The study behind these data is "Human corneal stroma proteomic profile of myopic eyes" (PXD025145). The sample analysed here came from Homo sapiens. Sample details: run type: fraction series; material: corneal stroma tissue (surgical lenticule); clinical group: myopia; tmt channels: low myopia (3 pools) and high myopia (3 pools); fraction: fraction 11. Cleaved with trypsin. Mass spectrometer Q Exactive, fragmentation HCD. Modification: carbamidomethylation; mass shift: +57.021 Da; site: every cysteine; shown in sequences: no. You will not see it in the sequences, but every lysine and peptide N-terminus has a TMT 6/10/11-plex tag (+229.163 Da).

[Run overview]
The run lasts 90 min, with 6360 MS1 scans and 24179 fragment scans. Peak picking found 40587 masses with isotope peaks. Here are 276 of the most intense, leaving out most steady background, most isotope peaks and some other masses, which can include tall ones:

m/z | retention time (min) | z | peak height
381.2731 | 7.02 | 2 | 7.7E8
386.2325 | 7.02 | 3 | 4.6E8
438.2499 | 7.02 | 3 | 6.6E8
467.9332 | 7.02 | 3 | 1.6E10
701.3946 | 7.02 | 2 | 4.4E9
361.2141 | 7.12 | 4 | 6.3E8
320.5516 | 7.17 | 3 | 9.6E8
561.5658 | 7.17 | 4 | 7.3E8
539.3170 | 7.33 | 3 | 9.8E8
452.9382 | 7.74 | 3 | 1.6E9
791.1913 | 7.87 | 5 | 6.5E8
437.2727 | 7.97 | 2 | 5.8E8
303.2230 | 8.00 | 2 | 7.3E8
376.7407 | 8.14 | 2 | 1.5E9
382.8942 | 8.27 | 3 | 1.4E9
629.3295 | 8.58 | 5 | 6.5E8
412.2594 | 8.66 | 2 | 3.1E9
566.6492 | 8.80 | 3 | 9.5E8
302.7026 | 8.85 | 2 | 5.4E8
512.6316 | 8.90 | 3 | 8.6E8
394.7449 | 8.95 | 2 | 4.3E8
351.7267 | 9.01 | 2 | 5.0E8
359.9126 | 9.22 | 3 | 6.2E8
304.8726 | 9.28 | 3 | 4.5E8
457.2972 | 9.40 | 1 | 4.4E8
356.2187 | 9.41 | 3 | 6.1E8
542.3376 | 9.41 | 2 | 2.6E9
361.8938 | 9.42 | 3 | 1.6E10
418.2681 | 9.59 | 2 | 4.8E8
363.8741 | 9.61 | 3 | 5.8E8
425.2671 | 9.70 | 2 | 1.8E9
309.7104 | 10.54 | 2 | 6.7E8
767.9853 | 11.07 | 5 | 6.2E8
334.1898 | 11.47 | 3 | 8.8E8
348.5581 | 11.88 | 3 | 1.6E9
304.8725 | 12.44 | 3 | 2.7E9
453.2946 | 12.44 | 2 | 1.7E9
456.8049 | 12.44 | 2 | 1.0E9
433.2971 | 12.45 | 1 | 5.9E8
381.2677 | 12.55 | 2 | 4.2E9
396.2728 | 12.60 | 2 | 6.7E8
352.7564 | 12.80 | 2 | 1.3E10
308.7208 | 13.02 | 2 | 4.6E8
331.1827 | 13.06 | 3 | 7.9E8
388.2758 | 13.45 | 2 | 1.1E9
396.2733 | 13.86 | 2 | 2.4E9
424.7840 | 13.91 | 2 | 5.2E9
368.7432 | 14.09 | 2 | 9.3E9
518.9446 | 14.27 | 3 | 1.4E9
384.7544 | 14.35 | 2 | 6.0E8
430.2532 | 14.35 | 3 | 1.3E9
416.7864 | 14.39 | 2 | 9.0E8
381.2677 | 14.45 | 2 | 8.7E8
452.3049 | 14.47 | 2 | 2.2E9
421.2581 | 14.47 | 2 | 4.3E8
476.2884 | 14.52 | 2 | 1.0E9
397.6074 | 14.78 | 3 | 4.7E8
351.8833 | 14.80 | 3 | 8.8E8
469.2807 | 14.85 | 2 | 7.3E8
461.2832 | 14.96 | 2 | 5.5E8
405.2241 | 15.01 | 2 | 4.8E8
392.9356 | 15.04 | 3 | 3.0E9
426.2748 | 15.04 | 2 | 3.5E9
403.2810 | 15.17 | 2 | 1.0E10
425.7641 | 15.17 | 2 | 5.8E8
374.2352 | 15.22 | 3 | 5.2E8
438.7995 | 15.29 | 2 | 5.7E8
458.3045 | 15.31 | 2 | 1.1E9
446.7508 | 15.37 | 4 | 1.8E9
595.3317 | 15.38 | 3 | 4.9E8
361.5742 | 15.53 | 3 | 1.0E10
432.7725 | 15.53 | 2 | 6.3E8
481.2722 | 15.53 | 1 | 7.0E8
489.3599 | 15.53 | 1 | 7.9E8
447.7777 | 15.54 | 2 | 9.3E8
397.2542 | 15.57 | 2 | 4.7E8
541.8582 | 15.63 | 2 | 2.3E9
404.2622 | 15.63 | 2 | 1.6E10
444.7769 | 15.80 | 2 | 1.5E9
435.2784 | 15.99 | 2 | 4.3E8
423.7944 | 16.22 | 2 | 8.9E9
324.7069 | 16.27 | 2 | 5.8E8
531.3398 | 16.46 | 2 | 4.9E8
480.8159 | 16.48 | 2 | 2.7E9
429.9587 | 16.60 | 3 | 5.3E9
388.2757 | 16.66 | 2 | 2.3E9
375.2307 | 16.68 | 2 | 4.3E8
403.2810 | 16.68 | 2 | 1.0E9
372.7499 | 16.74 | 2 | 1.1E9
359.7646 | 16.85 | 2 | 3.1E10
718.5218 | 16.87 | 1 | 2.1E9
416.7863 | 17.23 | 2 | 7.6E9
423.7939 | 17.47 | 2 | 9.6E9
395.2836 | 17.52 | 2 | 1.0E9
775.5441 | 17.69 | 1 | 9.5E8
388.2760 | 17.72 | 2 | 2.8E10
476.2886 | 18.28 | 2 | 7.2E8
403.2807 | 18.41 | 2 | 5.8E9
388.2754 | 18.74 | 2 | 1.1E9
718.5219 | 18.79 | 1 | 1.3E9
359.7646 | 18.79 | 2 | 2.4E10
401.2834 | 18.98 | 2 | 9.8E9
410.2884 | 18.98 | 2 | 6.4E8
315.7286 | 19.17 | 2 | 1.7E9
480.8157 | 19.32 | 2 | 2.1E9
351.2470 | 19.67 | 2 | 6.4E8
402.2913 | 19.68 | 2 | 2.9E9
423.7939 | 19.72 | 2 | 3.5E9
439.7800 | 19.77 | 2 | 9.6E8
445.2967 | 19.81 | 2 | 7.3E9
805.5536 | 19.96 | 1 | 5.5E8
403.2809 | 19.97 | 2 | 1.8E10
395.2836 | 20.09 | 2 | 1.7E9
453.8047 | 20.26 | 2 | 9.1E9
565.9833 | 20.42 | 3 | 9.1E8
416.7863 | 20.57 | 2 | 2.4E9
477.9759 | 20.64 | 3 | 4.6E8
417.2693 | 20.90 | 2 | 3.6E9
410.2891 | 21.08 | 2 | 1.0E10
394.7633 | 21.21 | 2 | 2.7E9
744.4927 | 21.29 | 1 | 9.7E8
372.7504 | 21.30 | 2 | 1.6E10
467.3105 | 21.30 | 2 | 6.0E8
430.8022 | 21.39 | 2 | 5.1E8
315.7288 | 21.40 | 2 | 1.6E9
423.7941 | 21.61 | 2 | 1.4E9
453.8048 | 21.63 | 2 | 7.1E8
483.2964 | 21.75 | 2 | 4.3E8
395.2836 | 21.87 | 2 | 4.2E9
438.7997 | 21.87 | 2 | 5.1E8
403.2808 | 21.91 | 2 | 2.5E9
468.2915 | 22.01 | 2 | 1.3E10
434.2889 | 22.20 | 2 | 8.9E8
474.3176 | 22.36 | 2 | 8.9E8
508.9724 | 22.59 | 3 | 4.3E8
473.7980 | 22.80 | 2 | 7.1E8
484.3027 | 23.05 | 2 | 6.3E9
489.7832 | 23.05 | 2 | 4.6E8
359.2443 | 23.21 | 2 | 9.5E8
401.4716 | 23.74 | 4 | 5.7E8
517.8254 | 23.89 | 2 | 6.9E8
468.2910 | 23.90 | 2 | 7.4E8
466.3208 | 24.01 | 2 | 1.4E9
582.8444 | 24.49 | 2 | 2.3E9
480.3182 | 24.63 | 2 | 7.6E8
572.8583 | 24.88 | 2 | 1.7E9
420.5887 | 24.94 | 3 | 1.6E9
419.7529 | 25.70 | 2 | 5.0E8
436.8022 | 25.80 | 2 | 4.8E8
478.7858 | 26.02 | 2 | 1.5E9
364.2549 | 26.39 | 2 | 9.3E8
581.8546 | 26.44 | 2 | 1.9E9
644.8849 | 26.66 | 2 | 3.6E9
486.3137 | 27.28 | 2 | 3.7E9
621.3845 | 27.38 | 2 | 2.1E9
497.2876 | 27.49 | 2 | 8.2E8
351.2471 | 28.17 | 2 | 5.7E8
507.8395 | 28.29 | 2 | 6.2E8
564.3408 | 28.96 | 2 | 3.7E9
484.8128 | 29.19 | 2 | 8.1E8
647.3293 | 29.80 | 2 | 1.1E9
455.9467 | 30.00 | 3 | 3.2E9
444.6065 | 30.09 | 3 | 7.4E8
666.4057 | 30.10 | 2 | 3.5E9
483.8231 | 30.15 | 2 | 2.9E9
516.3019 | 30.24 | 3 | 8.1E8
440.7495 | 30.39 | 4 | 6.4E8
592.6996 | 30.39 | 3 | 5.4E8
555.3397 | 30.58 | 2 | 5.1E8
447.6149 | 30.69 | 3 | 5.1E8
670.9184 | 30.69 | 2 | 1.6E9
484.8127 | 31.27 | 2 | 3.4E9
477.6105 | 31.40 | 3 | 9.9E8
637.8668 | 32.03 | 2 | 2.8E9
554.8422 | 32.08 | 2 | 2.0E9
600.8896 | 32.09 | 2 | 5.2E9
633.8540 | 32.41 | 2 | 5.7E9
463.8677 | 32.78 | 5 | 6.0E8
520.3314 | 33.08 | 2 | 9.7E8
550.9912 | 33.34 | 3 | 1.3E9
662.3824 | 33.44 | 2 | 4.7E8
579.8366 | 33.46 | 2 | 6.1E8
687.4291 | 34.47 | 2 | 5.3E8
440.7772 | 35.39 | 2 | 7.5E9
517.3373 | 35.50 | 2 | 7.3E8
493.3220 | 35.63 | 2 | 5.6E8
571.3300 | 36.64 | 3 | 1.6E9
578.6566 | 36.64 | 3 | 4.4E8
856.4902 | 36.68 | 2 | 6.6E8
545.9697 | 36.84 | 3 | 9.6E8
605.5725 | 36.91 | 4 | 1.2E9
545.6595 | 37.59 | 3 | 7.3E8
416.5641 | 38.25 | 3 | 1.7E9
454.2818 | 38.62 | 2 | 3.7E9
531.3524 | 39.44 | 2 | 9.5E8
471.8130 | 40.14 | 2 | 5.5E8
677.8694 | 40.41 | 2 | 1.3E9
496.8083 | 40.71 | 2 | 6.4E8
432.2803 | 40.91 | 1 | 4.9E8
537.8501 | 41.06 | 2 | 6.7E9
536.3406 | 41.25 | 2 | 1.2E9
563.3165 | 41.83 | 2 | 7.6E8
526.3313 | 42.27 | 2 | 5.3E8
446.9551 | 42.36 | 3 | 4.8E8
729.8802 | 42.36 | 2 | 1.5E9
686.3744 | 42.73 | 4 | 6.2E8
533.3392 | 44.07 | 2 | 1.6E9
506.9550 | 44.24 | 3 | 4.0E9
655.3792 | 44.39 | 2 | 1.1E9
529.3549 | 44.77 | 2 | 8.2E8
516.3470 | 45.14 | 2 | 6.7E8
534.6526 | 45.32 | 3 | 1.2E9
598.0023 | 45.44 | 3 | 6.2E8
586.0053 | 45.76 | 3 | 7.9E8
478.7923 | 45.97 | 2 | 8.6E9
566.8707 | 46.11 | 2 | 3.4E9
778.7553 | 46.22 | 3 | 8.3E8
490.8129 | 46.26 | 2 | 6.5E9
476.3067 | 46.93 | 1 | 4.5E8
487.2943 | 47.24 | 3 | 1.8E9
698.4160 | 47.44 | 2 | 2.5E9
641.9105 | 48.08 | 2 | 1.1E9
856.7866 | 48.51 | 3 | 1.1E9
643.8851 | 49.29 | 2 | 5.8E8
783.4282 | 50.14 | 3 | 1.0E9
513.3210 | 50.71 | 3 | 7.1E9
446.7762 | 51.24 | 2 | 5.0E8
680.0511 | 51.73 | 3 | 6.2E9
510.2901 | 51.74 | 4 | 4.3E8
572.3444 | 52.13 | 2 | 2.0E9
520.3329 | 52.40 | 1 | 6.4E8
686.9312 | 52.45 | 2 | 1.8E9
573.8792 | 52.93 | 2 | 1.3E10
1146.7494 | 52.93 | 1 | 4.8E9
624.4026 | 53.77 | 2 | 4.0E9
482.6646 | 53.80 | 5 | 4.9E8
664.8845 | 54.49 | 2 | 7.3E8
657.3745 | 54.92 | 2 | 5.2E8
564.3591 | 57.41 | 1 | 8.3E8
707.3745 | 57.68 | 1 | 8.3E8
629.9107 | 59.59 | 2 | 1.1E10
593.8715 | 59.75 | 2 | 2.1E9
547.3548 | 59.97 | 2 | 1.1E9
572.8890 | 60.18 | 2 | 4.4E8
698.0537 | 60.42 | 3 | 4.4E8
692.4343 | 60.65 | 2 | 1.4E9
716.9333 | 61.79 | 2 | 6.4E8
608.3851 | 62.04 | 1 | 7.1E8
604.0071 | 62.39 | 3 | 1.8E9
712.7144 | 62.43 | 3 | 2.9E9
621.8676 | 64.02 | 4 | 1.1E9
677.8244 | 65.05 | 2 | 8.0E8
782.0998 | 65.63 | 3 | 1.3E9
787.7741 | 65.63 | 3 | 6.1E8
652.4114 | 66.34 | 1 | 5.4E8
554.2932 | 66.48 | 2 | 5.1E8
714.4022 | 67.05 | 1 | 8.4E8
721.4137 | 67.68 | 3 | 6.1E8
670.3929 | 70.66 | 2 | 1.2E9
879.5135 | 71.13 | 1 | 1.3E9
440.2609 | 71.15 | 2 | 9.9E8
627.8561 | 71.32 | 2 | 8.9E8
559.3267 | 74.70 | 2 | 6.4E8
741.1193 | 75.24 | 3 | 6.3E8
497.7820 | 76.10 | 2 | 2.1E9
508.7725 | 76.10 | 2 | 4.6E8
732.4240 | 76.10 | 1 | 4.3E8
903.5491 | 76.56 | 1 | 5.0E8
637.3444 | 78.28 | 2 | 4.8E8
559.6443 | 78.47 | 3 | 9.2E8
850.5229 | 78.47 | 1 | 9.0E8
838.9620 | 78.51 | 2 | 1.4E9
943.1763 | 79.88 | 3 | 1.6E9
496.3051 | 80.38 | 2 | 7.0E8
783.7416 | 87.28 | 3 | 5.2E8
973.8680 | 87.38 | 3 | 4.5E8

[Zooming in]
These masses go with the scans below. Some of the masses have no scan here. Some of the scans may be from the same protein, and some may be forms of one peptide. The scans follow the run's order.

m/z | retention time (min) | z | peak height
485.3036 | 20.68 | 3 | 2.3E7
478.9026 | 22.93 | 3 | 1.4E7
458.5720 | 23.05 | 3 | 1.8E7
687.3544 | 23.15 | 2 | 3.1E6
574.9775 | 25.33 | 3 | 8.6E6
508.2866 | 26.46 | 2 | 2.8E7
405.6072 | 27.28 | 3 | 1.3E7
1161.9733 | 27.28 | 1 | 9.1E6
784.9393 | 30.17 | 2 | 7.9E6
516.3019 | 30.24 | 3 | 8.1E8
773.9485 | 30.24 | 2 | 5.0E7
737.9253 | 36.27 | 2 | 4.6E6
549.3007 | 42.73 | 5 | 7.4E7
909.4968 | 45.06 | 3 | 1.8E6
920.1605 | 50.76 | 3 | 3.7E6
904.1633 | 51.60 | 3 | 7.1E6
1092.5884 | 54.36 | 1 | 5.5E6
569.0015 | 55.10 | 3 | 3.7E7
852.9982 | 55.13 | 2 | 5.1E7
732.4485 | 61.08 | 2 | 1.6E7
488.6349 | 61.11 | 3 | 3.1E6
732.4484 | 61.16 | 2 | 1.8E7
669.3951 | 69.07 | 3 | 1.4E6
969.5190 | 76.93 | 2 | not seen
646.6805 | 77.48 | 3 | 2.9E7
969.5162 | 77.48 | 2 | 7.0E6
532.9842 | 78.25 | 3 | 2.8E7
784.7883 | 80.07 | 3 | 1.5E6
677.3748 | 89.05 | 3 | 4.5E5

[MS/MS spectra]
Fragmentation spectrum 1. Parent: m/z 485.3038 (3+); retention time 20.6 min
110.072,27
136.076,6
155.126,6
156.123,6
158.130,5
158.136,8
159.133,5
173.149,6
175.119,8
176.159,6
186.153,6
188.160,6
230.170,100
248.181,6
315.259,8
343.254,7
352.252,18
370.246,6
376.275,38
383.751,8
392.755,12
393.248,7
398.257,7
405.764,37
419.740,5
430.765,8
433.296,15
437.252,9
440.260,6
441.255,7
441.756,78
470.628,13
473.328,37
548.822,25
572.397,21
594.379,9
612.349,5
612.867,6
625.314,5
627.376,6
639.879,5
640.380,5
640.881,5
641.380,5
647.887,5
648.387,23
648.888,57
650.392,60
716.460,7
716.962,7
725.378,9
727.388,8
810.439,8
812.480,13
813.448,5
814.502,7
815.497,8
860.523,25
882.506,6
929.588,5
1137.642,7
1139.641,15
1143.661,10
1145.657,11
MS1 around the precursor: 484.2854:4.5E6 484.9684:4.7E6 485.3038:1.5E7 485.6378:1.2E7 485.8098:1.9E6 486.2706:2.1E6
Likeliest peptide: KGTDVPK + a sodium ion in place of a proton (+21.982 Da) (site open), probability 90%
Protein: Annexin A2 (ANXA2, P07355) (or a close relative)
What each peak is:
mz,ion
376.275,y1 +K
473.328,y2 +P
572.397,y3 +V
882.506,b4
441.756,b4^2
230.170,whole tag

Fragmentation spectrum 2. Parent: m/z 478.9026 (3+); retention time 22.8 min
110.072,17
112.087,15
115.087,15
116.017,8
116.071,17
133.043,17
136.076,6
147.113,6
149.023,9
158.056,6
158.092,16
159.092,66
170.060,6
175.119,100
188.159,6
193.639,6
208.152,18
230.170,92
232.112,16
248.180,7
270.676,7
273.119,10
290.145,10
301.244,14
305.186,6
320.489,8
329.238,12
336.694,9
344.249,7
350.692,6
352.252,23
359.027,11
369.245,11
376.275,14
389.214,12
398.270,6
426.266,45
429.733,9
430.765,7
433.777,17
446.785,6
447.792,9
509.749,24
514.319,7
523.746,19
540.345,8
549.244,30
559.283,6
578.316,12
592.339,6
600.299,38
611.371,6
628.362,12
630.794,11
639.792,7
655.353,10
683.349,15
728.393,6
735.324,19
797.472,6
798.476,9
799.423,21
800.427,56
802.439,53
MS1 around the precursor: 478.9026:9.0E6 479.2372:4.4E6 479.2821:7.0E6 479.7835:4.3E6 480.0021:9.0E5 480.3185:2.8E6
Likeliest peptide: RGPCWCVDR, probability 99%
Protein: Insulin-like growth factor-binding protein 6 (IGFBP6, P24592)
What each peak is:
mz,ion
175.119,y1 +R
290.145,y2 +D
389.214,y3 +V
549.244,y4 +C
735.324,y5 +W
193.639,b1^2 +R
540.345,b3 +GP
270.676,b3^2
350.692,b4^2 +C
523.746,b6^2 +WC
630.794,b8^2 +VD
158.092,y1-17
273.119,y2-17
426.266,b2-17
683.349,b4-17
112.087,Imm-R-17
133.043,Imm-C(cam)
159.092,Imm-W
230.170,whole tag

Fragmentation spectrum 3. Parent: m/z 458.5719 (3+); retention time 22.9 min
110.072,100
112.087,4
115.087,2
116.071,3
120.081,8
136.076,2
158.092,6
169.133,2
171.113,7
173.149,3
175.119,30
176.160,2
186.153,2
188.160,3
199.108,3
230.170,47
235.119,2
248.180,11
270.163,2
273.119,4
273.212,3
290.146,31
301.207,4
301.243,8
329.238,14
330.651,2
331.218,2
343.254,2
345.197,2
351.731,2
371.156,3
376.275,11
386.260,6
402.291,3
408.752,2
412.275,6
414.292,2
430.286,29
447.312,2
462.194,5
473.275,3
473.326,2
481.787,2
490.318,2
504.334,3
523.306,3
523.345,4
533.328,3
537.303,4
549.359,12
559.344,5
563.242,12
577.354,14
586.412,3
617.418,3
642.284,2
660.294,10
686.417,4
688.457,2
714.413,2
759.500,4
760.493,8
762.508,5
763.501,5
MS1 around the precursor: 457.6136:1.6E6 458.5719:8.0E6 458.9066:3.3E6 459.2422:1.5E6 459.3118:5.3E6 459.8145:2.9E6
Likeliest peptide: VTFHPTGDDR, probability 99%
Protein: Collagen alpha-1(XII) chain (COL12A1, Q99715)
What each peak is:
mz,ion
175.119,y1 +R
290.146,y2 +D
462.194,y4 +GD
563.242,y5 +T
660.294,y6 +P
330.651,y6^2
329.238,b1 +V
430.286,b2 +T
577.354,b3 +F
714.413,b4 +H
158.092,y1-17
273.119,y2-17
642.284,y6-18
412.275,b2-18
559.344,b3-18
301.243,a1
402.291,a2
549.359,a3
686.417,a4
171.113,int. PT-28
199.108,int. PT
235.119,int. HP
371.156,int. PTGD
110.072,Imm-H
112.087,Imm-R-17
120.081,Imm-F
230.170,whole tag

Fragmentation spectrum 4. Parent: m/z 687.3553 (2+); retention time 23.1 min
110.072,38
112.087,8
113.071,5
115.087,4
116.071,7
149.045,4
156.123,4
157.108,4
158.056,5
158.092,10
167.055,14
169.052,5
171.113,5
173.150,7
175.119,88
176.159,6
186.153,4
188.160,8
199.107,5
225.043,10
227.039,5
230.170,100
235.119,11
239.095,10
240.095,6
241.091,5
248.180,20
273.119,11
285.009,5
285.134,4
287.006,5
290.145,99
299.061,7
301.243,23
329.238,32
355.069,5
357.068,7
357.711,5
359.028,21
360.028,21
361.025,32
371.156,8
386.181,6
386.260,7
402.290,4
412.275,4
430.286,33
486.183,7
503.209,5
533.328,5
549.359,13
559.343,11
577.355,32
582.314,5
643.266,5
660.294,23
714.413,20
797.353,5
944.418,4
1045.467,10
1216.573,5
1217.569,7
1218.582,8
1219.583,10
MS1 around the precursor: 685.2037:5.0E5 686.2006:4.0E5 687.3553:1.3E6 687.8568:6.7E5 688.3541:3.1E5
Same neutral mass as scan 3, in a different charge state and at about the same time. The peaks in common include scan 3's b1, b2, b3, b4, y1, y2 and y6.
Likeliest peptide: VTFHPTGDDR, probability 99%
Protein: Collagen alpha-1(XII) chain (COL12A1, Q99715)
What each peak is:
mz,ion
175.119,y1 +R
290.145,y2 +D
660.294,y6
797.353,y7 +H
944.418,y8 +F
1045.467,y9 +T
329.238,b1 +V
430.286,b2 +T
577.355,b3 +F
714.413,b4 +H
157.108,y1-18
158.092,y1-17
273.119,y2-17
643.266,y6-17
412.275,b2-18
559.343,b3-18
301.243,a1
402.290,a2
549.359,a3
171.113,int. PT-28
199.107,int. PT
235.119,int. HP
285.134,int. FH
371.156,int. PTGD
386.181,int. TFH
486.183,int. PTGDD
110.072,Imm-H
112.087,Imm-R-17
230.170,whole tag

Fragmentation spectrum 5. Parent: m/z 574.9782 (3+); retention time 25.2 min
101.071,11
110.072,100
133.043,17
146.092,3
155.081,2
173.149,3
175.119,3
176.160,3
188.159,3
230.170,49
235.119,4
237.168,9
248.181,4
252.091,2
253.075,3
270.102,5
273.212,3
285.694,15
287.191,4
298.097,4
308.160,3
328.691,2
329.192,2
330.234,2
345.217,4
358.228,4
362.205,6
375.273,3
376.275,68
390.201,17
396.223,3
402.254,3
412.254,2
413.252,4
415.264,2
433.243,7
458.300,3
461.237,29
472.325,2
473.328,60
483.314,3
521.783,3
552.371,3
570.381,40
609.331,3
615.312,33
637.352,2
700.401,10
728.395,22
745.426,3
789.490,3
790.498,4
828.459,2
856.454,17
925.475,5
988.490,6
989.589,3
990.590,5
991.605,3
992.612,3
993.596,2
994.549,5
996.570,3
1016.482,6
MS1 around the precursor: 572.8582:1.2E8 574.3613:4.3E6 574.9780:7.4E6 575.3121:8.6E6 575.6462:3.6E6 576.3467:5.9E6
Likeliest peptide: CAPGLQCHPPK, probability 99%
Protein: Insulin-like growth factor-binding protein 6 (IGFBP6, P24592)
What each peak is:
mz,ion
376.275,y1 +K
473.328,y2 +P
237.168,y2^2
570.381,y3 +P
285.694,y3^2
390.201,b1 +C
461.237,b2 +A
615.312,b4 +PG
728.395,b5 +L
856.454,b6 +Q
1016.482,b7 +C
552.371,y3-18
362.205,a1
433.243,a2
700.401,a5
828.459,a6
988.490,a7
155.081,int. PG
235.119,int. HP
270.102,int. CH-28
298.097,int. CH
396.223,int. PGLQ
101.071,Imm-Q
110.072,Imm-H
133.043,Imm-C(cam)
230.170,whole tag

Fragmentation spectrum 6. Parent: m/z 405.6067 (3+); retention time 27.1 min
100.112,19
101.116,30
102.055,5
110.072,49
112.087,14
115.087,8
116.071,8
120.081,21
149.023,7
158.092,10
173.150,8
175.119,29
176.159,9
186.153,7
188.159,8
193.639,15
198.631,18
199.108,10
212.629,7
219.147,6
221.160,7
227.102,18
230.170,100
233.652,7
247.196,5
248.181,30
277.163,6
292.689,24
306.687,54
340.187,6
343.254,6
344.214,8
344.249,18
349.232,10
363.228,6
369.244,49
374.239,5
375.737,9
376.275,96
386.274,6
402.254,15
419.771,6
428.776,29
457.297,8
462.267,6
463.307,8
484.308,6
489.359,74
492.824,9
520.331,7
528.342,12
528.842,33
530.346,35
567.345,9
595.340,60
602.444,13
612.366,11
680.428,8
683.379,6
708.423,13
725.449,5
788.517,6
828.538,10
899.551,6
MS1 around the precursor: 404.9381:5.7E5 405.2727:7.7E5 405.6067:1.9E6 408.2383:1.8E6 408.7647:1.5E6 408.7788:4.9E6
Likeliest peptide: VPADLLK selected as M+1, probability 85% / something unlisted, probability 15%
Protein: Aspartyl/asparaginyl beta-hydroxylase (ASPH, Q12797) (or a close relative)
What each peak is:
mz,ion
376.275,y1 +K
489.359,y2 +L
602.444,y3 +L
788.517,y5 +AD
612.366,b4
725.449,b5 +L
230.170,whole tag

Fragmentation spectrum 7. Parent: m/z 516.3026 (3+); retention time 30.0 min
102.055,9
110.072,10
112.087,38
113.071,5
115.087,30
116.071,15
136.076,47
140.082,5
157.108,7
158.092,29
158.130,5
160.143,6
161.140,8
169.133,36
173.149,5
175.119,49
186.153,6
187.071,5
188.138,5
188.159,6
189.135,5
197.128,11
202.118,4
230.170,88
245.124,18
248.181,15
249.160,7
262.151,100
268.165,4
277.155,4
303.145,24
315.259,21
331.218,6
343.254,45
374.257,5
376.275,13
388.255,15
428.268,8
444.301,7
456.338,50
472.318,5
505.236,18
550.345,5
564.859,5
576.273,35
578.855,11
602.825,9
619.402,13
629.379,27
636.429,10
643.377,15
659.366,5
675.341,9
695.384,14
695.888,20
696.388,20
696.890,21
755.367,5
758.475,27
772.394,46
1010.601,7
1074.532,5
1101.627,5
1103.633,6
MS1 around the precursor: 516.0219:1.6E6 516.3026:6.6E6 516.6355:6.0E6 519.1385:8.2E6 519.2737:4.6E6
Likeliest peptide: IIYRPVAGGESR, probability 99%
Protein: Collagen alpha-1(XII) chain (COL12A1, Q99715)
What each peak is:
mz,ion
175.119,y1 +R
262.151,y2 +S
505.236,y5 +GGE
576.273,y6 +A
675.341,y7 +V
772.394,y8 +P
602.825,y11^2 +IYR
343.254,b1 +I
456.338,b2 +I
619.402,b3 +Y
388.255,b4^2 +R
550.345,b8^2
578.855,b9^2 +G
643.377,b10^2 +E
157.108,y1-18
158.092,y1-17
245.124,y2-17
755.367,y8-17
1074.532,y10-17
758.475,b4-17
428.268,b5-17^2
315.259,a1
169.133,int. PV-28
187.071,int. GE
197.128,int. PV
249.160,int. IY-28
268.165,int. PVA
277.155,int. IY
102.055,Imm-E
112.087,Imm-R-17
136.076,Imm-Y
230.170,whole tag

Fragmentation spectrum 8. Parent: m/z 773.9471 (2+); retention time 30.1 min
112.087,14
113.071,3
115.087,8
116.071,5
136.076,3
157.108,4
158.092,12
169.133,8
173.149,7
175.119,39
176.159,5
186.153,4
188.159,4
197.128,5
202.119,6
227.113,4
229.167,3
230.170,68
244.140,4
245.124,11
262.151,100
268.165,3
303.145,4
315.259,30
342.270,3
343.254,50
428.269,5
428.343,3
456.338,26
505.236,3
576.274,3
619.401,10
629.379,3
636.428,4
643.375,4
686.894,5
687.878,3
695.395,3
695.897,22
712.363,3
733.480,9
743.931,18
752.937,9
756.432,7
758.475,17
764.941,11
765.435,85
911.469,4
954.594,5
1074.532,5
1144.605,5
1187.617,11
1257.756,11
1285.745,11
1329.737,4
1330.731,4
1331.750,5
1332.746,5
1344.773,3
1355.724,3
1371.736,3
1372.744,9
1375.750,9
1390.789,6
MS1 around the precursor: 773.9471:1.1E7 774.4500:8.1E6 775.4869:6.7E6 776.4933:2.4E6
The same neutral mass as scan 7, at another charge and at about the same time. Shared peaks include that scan's b1, b2, b3, b10^2, y1, y2, y5 and y6.
Likeliest peptide: IIYRPVAGGESR, probability 99%
Protein: Collagen alpha-1(XII) chain (COL12A1, Q99715)
What each peak is:
mz,ion
175.119,y1 +R
262.151,y2 +S
505.236,y5 +GGE
576.274,y6 +A
343.254,b1 +I
456.338,b2 +I
619.401,b3 +Y
1285.745,b10
643.375,b10^2
686.894,b11^2 +S
157.108,y1-18
158.092,y1-17
244.140,y2-18
245.124,y2-17
911.469,y9-17
1074.532,y10-17
1187.617,y11-17
758.475,b4-17
954.594,b6-17
315.259,a1
428.343,a2
1257.756,a10
764.941,precursor-18^2
765.435,precursor-17^2
169.133,int. PV-28
197.128,int. PV
268.165,int. PVA
112.087,Imm-R-17
136.076,Imm-Y
230.170,whole tag

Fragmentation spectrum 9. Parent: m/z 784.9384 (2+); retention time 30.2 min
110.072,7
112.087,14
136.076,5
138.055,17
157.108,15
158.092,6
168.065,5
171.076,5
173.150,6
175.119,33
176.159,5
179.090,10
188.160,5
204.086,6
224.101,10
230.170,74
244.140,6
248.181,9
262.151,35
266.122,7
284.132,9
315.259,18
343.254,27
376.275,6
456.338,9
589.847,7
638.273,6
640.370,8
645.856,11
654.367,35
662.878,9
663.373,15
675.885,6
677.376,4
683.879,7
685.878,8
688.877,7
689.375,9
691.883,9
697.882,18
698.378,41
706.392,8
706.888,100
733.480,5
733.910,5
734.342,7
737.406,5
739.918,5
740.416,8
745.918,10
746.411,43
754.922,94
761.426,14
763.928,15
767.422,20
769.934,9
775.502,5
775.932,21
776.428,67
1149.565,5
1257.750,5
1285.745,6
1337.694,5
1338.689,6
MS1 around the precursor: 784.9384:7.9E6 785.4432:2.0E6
Likeliest peptide: IIYRPVAGGESR with a sodium ion in place of a proton (+21.982 Da); the site is not settled, probability 40% / something unlisted, probability 60%
Protein: Collagen alpha-1(XII) chain (COL12A1, Q99715), if the peptide is right
What each peak is:
mz,ion
175.119,y1 +R
262.151,y2 +S
343.254,b1 +I
456.338,b2 +I
775.502,b4 +YR
654.367,b10^2
697.882,b11^2 +S
157.108,y1-18
158.092,y1-17
244.140,y2-18
645.856,b10-17^2
688.877,b11-18^2
689.375,b11-17^2
315.259,a1
775.932,precursor-18^2
776.428,precursor-17^2
112.087,Imm-R-17
136.076,Imm-Y
230.170,whole tag

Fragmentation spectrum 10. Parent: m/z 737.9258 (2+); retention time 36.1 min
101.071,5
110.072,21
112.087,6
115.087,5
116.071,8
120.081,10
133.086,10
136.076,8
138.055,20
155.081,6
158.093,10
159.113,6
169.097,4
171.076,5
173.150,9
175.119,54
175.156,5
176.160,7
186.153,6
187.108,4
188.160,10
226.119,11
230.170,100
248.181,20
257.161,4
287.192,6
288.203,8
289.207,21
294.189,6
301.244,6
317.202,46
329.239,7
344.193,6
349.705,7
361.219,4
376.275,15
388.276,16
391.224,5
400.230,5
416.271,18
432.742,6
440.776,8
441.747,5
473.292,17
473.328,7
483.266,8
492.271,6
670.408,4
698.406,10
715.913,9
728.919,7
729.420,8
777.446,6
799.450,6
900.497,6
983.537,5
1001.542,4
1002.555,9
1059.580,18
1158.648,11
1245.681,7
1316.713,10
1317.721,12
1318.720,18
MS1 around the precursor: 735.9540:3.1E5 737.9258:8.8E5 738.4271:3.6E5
Likeliest peptide: SVGPQTTTLSVR, probability 99%
Protein: Collagen alpha-1(XII) chain (COL12A1, Q99715)
What each peak is:
mz,ion
175.119,y1 +R
361.219,y3 +SV
777.446,y7
1002.555,y9 +PQ
1059.580,y10 +G
1158.648,y11 +V
317.202,b1 +S
416.271,b2 +V
473.292,b3 +G
698.406,b5 +PQ
799.450,b6 +T
900.497,b7 +T
1001.542,b8 +T
158.093,y1-17
257.161,y2-17
344.193,y3-17
983.537,b8-18
289.207,a1
388.276,a2
670.408,a5
728.919,precursor-18^2
101.071,Imm-Q
112.087,Imm-R-17
230.170,whole tag
729.420,precursor-18^2 iso1

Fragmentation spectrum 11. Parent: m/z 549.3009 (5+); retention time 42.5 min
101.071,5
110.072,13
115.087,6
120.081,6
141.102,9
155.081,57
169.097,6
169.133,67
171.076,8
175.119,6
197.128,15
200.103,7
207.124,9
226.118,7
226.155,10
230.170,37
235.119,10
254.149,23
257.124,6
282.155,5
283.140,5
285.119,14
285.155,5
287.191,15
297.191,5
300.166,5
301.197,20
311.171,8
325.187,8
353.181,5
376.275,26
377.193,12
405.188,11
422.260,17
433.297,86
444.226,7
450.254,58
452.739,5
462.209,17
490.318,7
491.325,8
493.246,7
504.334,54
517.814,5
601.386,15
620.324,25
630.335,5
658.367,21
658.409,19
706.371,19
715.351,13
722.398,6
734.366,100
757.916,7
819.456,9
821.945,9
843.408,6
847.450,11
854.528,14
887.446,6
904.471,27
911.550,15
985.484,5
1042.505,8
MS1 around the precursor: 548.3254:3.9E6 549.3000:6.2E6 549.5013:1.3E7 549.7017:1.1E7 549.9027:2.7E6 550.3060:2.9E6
Likeliest peptide: GYP[Oxidation]GNIGPVGAAGAP[Oxidation]GPHGPVGPAGK, probability 70% / something unlisted, probability 30%
Protein: Collagen alpha-2(I) chain (COL1A2, P08123), if the peptide is right
What each peak is:
mz,ion
376.275,y1 +K
433.297,y2 +G
504.334,y3 +A
601.386,y4 +P
301.197,y4^2
658.409,y5 +G
854.528,y7 +PV
911.550,y8 +G
658.367,y12^2
722.398,y14^2 +GA
757.916,y15^2 +A
821.945,y17^2 +GA
287.191,b1 +G
450.254,b2 +Y
620.324,b4 +P[Oxidation]G
734.366,b5 +N
847.450,b6 +I
904.471,b7 +G
887.446,b7-17
422.260,a2
706.371,a5
819.456,a6
141.102,int. PA-28
155.081,int. GP
169.097,int. PA
169.133,int. PV-28
171.076,int. P[Oxidation]G
197.128,int. PV
200.103,int. GAA
207.124,int. PH-28
226.118,int. GPA
235.119,int. PH
254.149,int. GPV
257.124,int. GAAG
283.140,int. GPAG
285.119,int. P[Oxidation]GN
285.155,int. GNI
311.171,int. GPVG
325.187,int. PVGA
405.188,int. P[Oxidation]GPH
462.209,int. P[Oxidation]GPHG
110.072,Imm-H
230.170,whole tag

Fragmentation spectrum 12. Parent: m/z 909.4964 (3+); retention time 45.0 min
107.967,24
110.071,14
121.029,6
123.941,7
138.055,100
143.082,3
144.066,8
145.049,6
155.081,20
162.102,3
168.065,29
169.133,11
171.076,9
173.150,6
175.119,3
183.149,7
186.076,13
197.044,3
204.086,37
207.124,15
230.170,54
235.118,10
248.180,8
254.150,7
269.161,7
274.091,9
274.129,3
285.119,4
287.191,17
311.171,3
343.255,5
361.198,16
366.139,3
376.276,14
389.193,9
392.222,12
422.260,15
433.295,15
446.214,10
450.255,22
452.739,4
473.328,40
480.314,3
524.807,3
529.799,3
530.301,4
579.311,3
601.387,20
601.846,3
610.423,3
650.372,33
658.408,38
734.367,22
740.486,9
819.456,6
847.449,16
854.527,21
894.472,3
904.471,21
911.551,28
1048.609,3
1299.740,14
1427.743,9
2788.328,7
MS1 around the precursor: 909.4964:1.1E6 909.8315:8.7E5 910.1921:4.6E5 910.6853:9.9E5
Likeliest peptide: GYP[Oxidation]GNIGPVGAAGAPGPHGPVGPAGK, probability 70% / something unlisted, probability 30%
Protein: Collagen alpha-2(I) chain (COL1A2, P08123), if the peptide is right
What each peak is:
mz,ion
376.276,y1 +K
433.295,y2 +G
601.387,y4 +PA
658.408,y5 +G
854.527,y7 +PV
911.551,y8 +G
1048.609,y9 +H
524.807,y9^2
601.846,y11^2 +GP
1299.740,y12 +P
650.372,y12^2
287.191,b1 +G
450.255,b2 +Y
734.367,b5 +P[Oxidation]GN
847.449,b6 +I
904.471,b7 +G
1427.743,b14
422.260,a2
819.456,a6
254.150,int. GPV
285.119,int. P[Oxidation]GN
311.171,int. GPVG
389.193,int. PGPH
446.214,int. PGPHG
110.071,Imm-H
230.170,whole tag

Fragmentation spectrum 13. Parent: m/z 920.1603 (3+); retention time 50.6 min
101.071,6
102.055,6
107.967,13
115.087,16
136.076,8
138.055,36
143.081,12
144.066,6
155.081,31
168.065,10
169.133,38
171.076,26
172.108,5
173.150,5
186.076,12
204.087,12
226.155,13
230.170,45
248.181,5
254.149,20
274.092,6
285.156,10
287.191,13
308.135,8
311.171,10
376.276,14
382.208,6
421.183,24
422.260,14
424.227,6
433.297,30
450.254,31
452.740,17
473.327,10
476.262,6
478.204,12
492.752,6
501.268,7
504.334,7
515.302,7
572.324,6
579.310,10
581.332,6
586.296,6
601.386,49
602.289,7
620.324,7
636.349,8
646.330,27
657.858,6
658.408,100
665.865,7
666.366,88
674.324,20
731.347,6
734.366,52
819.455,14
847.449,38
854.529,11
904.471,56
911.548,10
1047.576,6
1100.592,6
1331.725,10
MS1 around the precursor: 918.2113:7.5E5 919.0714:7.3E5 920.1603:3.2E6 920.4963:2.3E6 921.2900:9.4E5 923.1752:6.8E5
Likeliest peptide: GYP[Oxidation]GNIGPVGAAGAP[Oxidation]GP[Oxidation]HGPVGPAGK, probability 50% / GYP[Oxidation]GNIGPVGAAGAP[Oxidation]GPH[Oxidation]GPVGPAGK, probability 25% / something unlisted, probability 25%
Too few site-determining ions to place the modification firmly.
Protein: Collagen alpha-2(I) chain (COL1A2, P08123), if the peptide is right
What each peak is (first sequence):
mz,ion
376.276,y1 +K
433.297,y2 +G
504.334,y3 +A
601.386,y4 +P
658.408,y5 +G
854.529,y7 +PV
911.548,y8 +G
581.332,y10^2 +P[Oxidation]H
1331.725,y12 +P[Oxidation]G
666.366,y12^2
287.191,b1 +G
450.254,b2 +Y
620.324,b4 +P[Oxidation]G
734.366,b5 +N
847.449,b6 +I
904.471,b7 +G
1100.592,b9 +PV
657.858,y12-17^2
422.260,a2
819.455,a6
115.087,int. AA-28
143.081,int. AA
155.081,int. GP
171.076,int. P[Oxidation]G
254.149,int. GPV
285.156,int. GNI
308.135,int. GP[Oxidation]H
311.171,int. GPVG
382.208,int. NIGP
421.183,int. P[Oxidation]GP[Oxidation]H
478.204,int. P[Oxidation]GP[Oxidation]HG
136.076,Imm-Y
230.170,whole tag

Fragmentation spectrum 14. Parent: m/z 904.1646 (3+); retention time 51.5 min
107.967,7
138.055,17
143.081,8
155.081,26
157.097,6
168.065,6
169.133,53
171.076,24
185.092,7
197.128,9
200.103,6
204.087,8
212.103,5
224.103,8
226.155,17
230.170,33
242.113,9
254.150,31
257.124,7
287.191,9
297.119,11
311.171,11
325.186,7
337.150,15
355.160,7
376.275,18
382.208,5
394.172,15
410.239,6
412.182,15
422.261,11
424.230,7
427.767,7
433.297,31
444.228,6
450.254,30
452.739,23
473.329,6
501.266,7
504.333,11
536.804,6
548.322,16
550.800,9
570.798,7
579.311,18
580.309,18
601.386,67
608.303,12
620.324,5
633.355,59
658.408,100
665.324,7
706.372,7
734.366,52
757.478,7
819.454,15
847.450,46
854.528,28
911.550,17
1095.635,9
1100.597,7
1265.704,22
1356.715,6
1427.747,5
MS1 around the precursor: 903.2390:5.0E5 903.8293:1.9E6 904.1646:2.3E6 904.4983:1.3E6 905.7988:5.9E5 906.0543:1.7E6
Likeliest peptide: GYPGNIGPVGAAGAPGPHGPVGPAGK, probability 90%
Protein: Collagen alpha-2(I) chain (COL1A2, P08123)
What each peak is:
mz,ion
376.275,y1 +K
433.297,y2 +G
504.333,y3 +A
601.386,y4 +P
658.408,y5 +G
757.478,y6 +V
854.528,y7 +P
427.767,y7^2
911.550,y8 +G
287.191,b1 +G
450.254,b2 +Y
422.261,a2
200.103,int. GAA
254.150,int. GPV
257.124,int. GAAG
311.171,int. GPVG
325.186,int. PVGA
382.208,int. PGNI
230.170,whole tag

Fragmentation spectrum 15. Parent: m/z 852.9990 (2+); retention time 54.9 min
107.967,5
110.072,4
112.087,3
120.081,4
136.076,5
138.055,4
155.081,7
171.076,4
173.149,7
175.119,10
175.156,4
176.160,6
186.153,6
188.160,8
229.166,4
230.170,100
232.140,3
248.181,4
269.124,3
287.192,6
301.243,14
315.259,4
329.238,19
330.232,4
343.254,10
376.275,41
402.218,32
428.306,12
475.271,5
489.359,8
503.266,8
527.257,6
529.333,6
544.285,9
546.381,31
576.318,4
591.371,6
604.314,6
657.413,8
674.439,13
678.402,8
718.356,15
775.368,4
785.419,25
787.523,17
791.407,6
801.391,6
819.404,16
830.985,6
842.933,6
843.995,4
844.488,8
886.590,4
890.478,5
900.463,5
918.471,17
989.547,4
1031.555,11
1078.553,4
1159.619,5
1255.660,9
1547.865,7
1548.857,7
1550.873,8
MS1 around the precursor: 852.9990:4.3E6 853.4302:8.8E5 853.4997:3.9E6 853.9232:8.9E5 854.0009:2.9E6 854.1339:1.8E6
Likeliest peptide: GDTTNTVLQGLK, probability 99%
Protein: Collagen alpha-1(XII) chain (COL12A1, Q99715)
What each peak is:
mz,ion
376.275,y1 +K
489.359,y2 +L
546.381,y3 +G
674.439,y4 +Q
787.523,y5 +L
886.590,y6 +V
287.192,b1 +G
402.218,b2 +D
503.266,b3 +T
604.314,b4 +T
718.356,b5 +N
819.404,b6 +T
918.471,b7 +V
1031.555,b8 +L
1159.619,b9 +Q
657.413,y4-17
801.391,b6-18
900.463,b7-18
475.271,a3
576.318,a4
791.407,a6
890.478,a7
843.995,precursor-18^2
844.488,precursor-17^2
230.170,whole tag

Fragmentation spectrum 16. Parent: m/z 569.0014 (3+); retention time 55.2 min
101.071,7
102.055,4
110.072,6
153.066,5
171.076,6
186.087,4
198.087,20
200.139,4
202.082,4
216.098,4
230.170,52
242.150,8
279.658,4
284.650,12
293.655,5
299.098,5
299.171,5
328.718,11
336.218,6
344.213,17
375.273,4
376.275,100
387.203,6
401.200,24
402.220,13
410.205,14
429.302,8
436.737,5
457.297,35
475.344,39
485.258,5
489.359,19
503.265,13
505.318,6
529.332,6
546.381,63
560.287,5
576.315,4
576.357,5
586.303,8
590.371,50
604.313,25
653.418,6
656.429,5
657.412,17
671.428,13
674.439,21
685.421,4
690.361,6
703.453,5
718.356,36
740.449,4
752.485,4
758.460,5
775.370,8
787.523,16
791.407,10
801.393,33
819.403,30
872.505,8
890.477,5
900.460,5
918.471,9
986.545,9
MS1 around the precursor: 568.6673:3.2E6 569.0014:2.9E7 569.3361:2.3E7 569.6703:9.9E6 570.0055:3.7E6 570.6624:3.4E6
The same neutral mass as scan 15, at another charge and at about the same time. The peaks in common include that scan's b5, b6, b7, y1, y2, y3, y4 and y5.
Likeliest peptide: GDTTNTVLQGLK, probability 99%
Protein: Collagen alpha-1(XII) chain (COL12A1, Q99715)
What each peak is:
mz,ion
376.275,y1 +K
489.359,y2 +L
546.381,y3 +G
674.439,y4 +Q
787.523,y5 +L
402.220,b2 +GD
503.265,b3 +T
604.313,b4 +T
718.356,b5 +N
819.403,b6 +T
918.471,b7 +V
656.429,y4-18
657.412,y4-17
485.258,b3-18
586.303,b4-18
801.393,b6-18
900.460,b7-18
576.315,a4
690.361,a5
791.407,a6
890.477,a7
186.087,int. QG
198.087,int. TN-18
216.098,int. TN
242.150,int. LQ
299.171,int. LQG
101.071,Imm-Q
230.170,whole tag

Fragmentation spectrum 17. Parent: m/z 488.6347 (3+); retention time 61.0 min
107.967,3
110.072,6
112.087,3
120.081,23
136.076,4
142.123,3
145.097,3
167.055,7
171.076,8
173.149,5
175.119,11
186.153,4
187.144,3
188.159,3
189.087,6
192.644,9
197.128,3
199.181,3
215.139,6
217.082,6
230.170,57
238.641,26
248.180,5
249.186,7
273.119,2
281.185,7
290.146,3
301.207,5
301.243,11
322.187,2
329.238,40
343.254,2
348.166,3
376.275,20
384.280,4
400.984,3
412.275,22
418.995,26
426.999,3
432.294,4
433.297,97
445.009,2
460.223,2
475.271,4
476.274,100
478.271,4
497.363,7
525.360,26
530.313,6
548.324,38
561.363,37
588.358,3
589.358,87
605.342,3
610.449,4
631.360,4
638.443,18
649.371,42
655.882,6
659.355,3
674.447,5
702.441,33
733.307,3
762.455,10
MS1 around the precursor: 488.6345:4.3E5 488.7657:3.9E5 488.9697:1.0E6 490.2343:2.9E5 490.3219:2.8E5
Likeliest peptide: VM[Oxidation]ILITDGK, probability 99%
Protein: Collagen alpha-1(XII) chain (COL12A1, Q99715)
What each peak is:
mz,ion
376.275,y1 +K
433.297,y2 +G
548.324,y3 +D
649.371,y4 +T
762.455,y5 +I
329.238,b1 +V
476.274,b2 +M[Oxidation]
589.358,b3 +I
702.441,b4 +L
530.313,y3-18
631.360,y4-18
412.275,b2-64
525.360,b3-64
638.443,b4-64
301.243,a1
561.363,a3
674.447,a4
187.144,int. IT-28
189.087,int. TD-28
197.128,int. IT-18
215.139,int. IT
217.082,int. TD
230.170,whole tag

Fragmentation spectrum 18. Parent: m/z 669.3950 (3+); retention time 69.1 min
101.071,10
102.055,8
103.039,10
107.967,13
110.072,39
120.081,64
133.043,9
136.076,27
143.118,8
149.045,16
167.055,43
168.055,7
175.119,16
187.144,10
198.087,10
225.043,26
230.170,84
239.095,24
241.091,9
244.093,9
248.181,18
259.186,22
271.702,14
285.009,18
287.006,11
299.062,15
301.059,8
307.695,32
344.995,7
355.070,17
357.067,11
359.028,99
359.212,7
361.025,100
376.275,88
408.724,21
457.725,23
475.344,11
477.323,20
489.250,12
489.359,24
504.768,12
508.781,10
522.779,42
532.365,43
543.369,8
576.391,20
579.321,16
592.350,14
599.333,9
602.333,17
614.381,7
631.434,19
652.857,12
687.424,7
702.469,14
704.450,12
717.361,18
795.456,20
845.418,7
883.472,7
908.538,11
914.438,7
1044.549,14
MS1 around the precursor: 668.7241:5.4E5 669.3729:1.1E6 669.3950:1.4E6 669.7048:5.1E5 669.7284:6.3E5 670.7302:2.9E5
Likeliest peptide: LRN[Deamidated]SDVEIFAVGVK, probability 98%
Protein: Collagen alpha-1(XII) chain (COL12A1, Q99715)
What each peak is:
mz,ion
376.275,y1 +K
475.344,y2 +V
532.365,y3 +G
631.434,y4 +V
702.469,y5 +A
614.381,b3 +LRN[Deamidated]
307.695,b3^2
408.724,b5^2 +SD
1044.549,b7 +VE
522.779,b7^2
579.321,b8^2 +I
652.857,b9^2 +F
102.055,Imm-E
120.081,Imm-F
230.170,whole tag

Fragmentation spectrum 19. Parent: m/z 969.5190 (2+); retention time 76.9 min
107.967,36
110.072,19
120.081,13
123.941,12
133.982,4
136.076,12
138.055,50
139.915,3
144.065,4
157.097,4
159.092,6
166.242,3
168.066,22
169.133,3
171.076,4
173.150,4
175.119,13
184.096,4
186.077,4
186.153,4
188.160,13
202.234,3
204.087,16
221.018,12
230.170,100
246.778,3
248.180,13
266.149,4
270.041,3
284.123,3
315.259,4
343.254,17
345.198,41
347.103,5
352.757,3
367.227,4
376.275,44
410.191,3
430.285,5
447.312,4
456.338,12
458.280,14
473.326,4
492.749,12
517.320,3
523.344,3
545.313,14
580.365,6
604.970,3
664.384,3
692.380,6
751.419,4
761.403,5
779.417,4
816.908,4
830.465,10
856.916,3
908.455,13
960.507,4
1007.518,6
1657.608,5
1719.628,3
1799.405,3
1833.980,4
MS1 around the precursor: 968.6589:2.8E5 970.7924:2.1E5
Likeliest peptide: DLSFSEVTSYGFK, probability 99%
Protein: Collagen alpha-1(XII) chain (COL12A1, Q99715)
What each peak is:
mz,ion
376.275,y1 +K
523.344,y2 +F
580.365,y3 +G
830.465,y5 +SY
345.198,b1 +D
458.280,b2 +L
545.313,b3 +S
692.380,b4 +F
779.417,b5 +S
908.455,b6 +E
1007.518,b7 +V
761.403,b5-18
430.285,a2
517.320,a3
664.384,a4
751.419,a5
960.507,precursor-18^2
120.081,Imm-F
136.076,Imm-Y
230.170,whole tag

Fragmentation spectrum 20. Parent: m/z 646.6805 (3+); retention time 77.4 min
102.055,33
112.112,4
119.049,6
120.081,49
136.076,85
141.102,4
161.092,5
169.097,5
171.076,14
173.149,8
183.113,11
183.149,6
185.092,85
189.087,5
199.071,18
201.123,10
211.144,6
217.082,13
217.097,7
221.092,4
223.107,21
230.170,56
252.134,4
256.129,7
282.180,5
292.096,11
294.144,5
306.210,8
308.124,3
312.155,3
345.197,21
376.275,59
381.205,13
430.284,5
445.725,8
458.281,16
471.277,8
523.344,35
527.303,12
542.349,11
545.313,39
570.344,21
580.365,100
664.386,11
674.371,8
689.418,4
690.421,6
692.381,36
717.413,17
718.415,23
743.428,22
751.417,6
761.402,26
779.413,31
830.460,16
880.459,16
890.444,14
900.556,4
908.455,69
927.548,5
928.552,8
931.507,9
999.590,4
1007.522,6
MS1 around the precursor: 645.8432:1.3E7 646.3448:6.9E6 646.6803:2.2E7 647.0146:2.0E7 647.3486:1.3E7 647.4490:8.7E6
Same neutral mass as scan 19, at another charge and at about the same time. Shared peaks include that scan's b4, b5, b6, b7, y1, y2, y3 and y5.
Likeliest peptide: DLSFSEVTSYGFK, probability 99%
Protein: Collagen alpha-1(XII) chain (COL12A1, Q99715)
What each peak is:
mz,ion
376.275,y1 +K
523.344,y2 +F
580.365,y3 +G
743.428,y4 +Y
830.460,y5 +S
931.507,y6 +T
345.197,b1 +D
458.281,b2 +L
545.313,b3 +S
692.381,b4 +F
779.413,b5 +S
908.455,b6 +E
1007.522,b7 +V
527.303,b3-18
674.371,b4-18
761.402,b5-18
890.444,b6-18
430.284,a2
664.386,a4
751.417,a5
880.459,a6
161.092,int. TS-28
171.076,int. TS-18
183.113,int. LS-18
189.087,int. TS
199.071,int. SE-18
201.123,int. LS
217.082,int. SE
221.092,int. YG
308.124,int. SYG
102.055,Imm-E
120.081,Imm-F
136.076,Imm-Y
230.170,whole tag

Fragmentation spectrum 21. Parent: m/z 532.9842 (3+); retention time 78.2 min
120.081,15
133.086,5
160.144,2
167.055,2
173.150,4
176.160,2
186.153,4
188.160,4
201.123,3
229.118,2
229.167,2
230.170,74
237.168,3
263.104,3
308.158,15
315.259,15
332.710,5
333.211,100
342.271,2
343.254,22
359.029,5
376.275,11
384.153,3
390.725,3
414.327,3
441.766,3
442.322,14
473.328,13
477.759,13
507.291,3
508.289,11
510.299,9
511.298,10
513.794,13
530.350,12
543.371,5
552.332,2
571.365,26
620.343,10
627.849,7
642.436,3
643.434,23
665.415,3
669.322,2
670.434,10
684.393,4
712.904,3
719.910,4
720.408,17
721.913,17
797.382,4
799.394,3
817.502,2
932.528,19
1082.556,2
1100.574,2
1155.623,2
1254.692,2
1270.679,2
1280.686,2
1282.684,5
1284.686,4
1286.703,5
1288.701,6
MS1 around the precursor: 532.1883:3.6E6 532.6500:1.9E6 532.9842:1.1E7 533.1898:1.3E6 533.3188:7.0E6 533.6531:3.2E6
Likeliest peptide: no peptide assigned

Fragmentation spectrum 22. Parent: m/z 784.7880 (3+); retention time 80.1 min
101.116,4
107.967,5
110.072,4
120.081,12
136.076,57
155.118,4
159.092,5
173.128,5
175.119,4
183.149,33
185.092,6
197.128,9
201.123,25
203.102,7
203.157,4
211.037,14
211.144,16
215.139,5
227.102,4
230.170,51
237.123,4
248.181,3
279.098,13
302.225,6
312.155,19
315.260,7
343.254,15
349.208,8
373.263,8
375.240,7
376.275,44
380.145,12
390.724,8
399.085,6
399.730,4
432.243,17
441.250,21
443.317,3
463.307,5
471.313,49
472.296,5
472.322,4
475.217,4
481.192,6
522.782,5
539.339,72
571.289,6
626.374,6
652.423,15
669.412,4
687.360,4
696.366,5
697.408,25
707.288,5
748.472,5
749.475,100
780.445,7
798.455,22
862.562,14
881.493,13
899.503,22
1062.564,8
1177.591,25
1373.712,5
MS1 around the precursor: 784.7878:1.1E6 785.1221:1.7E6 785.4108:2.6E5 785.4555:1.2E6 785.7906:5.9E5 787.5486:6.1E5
Likeliest peptide: LQPQ[Deamidated]TTYDITVLPIYK, probability 85% / LQ[Deamidated]PQTTYDITVLPIYK, probability 10%
Too few site-determining ions to place the modification firmly.
Protein: Collagen alpha-1(XII) chain (COL12A1, Q99715)
What each peak is (first sequence):
mz,ion
376.275,y1 +K
539.339,y2 +Y
652.423,y3 +I
749.475,y4 +P
375.240,y4^2
862.562,y5 +L
343.254,b1 +L
471.313,b2 +Q
697.408,b4 +PQ[Deamidated]
798.455,b5 +T
899.503,b6 +T
1062.564,b7 +Y
1177.591,b8 +D
780.445,b5-18
881.493,b6-18
1373.712,b10-18
315.260,a1
443.317,a2
669.412,a4
173.128,int. TV-28
183.149,int. LP-28
185.092,int. TT-18
197.128,int. IT-18
201.123,int. TV
203.102,int. TT
211.144,int. LP
215.139,int. IT
227.102,int. PQ[Deamidated]
279.098,int. YD
380.145,int. TYD
481.192,int. TTYD
707.288,int. PQ[Deamidated]TTYD
136.076,Imm-Y
230.170,whole tag

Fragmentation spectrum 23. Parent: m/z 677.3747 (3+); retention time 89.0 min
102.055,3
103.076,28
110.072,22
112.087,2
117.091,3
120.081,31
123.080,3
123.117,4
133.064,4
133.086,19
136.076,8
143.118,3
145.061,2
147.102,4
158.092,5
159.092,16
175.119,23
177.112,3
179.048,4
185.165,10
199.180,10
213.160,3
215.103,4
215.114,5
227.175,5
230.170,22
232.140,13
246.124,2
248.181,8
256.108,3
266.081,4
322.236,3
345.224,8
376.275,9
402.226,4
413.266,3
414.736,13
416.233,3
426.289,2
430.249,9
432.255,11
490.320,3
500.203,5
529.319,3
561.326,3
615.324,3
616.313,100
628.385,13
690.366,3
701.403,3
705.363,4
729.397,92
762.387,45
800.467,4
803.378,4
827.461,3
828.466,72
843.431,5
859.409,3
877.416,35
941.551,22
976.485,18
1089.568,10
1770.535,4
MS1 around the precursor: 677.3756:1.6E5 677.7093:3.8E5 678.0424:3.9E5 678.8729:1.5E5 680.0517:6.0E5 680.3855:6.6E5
Likeliest peptide: AEADIVLLVDGSWSIGR, probability 99%
Protein: Collagen alpha-1(XII) chain (COL12A1, Q99715)
What each peak is:
mz,ion
175.119,y1 +R
232.140,y2 +G
345.224,y3 +I
432.255,y4 +S
705.363,y6 +SW
762.387,y7 +G
877.416,y8 +D
976.485,y9 +V
1089.568,y10 +L
430.249,b2 +AE
616.313,b4 +AD
729.397,b5 +I
828.466,b6 +V
941.551,b7 +L
158.092,y1-17
215.114,y2-17
859.409,y8-18
701.403,a5
800.467,a6
145.061,int. GS
185.165,int. IV-28
199.180,int. LL-28
213.160,int. IV
215.103,int. VD
227.175,int. LL
102.055,Imm-E
112.087,Imm-R-17
159.092,Imm-W
230.170,whole tag

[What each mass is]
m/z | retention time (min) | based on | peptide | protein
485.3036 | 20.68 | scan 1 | KGTDVPK and a sodium ion in place of a proton (+21.982 Da), position not fixed by the fragments | ANXA2 (or a close relative)
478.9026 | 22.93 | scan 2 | RGPCWCVDR | IGFBP6
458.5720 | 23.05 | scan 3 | VTFHPTGDDR | COL12A1
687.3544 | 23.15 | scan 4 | VTFHPTGDDR | COL12A1
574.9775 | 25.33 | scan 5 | CAPGLQCHPPK | IGFBP6
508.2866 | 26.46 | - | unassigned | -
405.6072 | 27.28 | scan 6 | VPADLLK selected as M+1 | ASPH (or a close relative)
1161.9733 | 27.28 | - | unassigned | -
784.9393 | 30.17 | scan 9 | IIYRPVAGGESR plus a sodium ion in place of a proton (+21.982 Da), site not determined (only a guess) | COL12A1, if the peptide is right
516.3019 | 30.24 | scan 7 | IIYRPVAGGESR | COL12A1
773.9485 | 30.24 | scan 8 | IIYRPVAGGESR | COL12A1
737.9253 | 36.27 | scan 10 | SVGPQTTTLSVR | COL12A1
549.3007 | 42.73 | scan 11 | GYP[Oxidation]GNIGPVGAAGAP[Oxidation]GPHGPVGPAGK (uncertain) | COL1A2, if the peptide is right
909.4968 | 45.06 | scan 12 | GYP[Oxidation]GNIGPVGAAGAPGPHGPVGPAGK (uncertain) | COL1A2, if the peptide is right
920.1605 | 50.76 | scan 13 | GYP[Oxidation]GNIGPVGAAGAP[Oxidation]GP[Oxidation]HGPVGPAGK (uncertain) | COL1A2, if the peptide is right
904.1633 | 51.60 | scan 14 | GYPGNIGPVGAAGAPGPHGPVGPAGK | COL1A2
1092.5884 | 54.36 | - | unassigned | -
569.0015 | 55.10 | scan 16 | GDTTNTVLQGLK | COL12A1
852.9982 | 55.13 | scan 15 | GDTTNTVLQGLK | COL12A1
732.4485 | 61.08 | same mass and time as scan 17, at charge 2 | VM[Oxidation]ILITDGK | COL12A1
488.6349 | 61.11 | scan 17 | VM[Oxidation]ILITDGK | COL12A1
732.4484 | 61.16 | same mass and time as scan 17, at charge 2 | VM[Oxidation]ILITDGK | COL12A1
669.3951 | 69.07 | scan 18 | LRN[Deamidated]SDVEIFAVGVK | COL12A1
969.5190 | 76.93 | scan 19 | DLSFSEVTSYGFK | COL12A1
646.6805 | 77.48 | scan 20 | DLSFSEVTSYGFK | COL12A1
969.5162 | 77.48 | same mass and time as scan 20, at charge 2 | DLSFSEVTSYGFK | COL12A1
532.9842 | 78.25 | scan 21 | unassigned | -
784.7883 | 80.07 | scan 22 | LQPQ[Deamidated]TTYDITVLPIYK (site uncertain) | COL12A1
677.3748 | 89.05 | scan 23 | AEADIVLLVDGSWSIGR | COL12A1

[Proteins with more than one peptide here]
- Scans 2 and 5: 2 peptides of Insulin-like growth factor-binding protein 6 (IGFBP6, P24592). These scans cover residues 78-88 and 209-217 of its 240 residues.
- Scans 3, 4, 7, 8, 10, 15, 16, 17, 18, 19, 20, 22 and 23: 9 peptides of Collagen alpha-1(XII) chain (COL12A1, Q99715). These scans cover residues 381-392, 544-552, 564-577, 637-649, 755-766, 863-874, 1055-1070, 1119-1128 and 1196-1212 of its 3063 residues. Scan 9 may belong here too.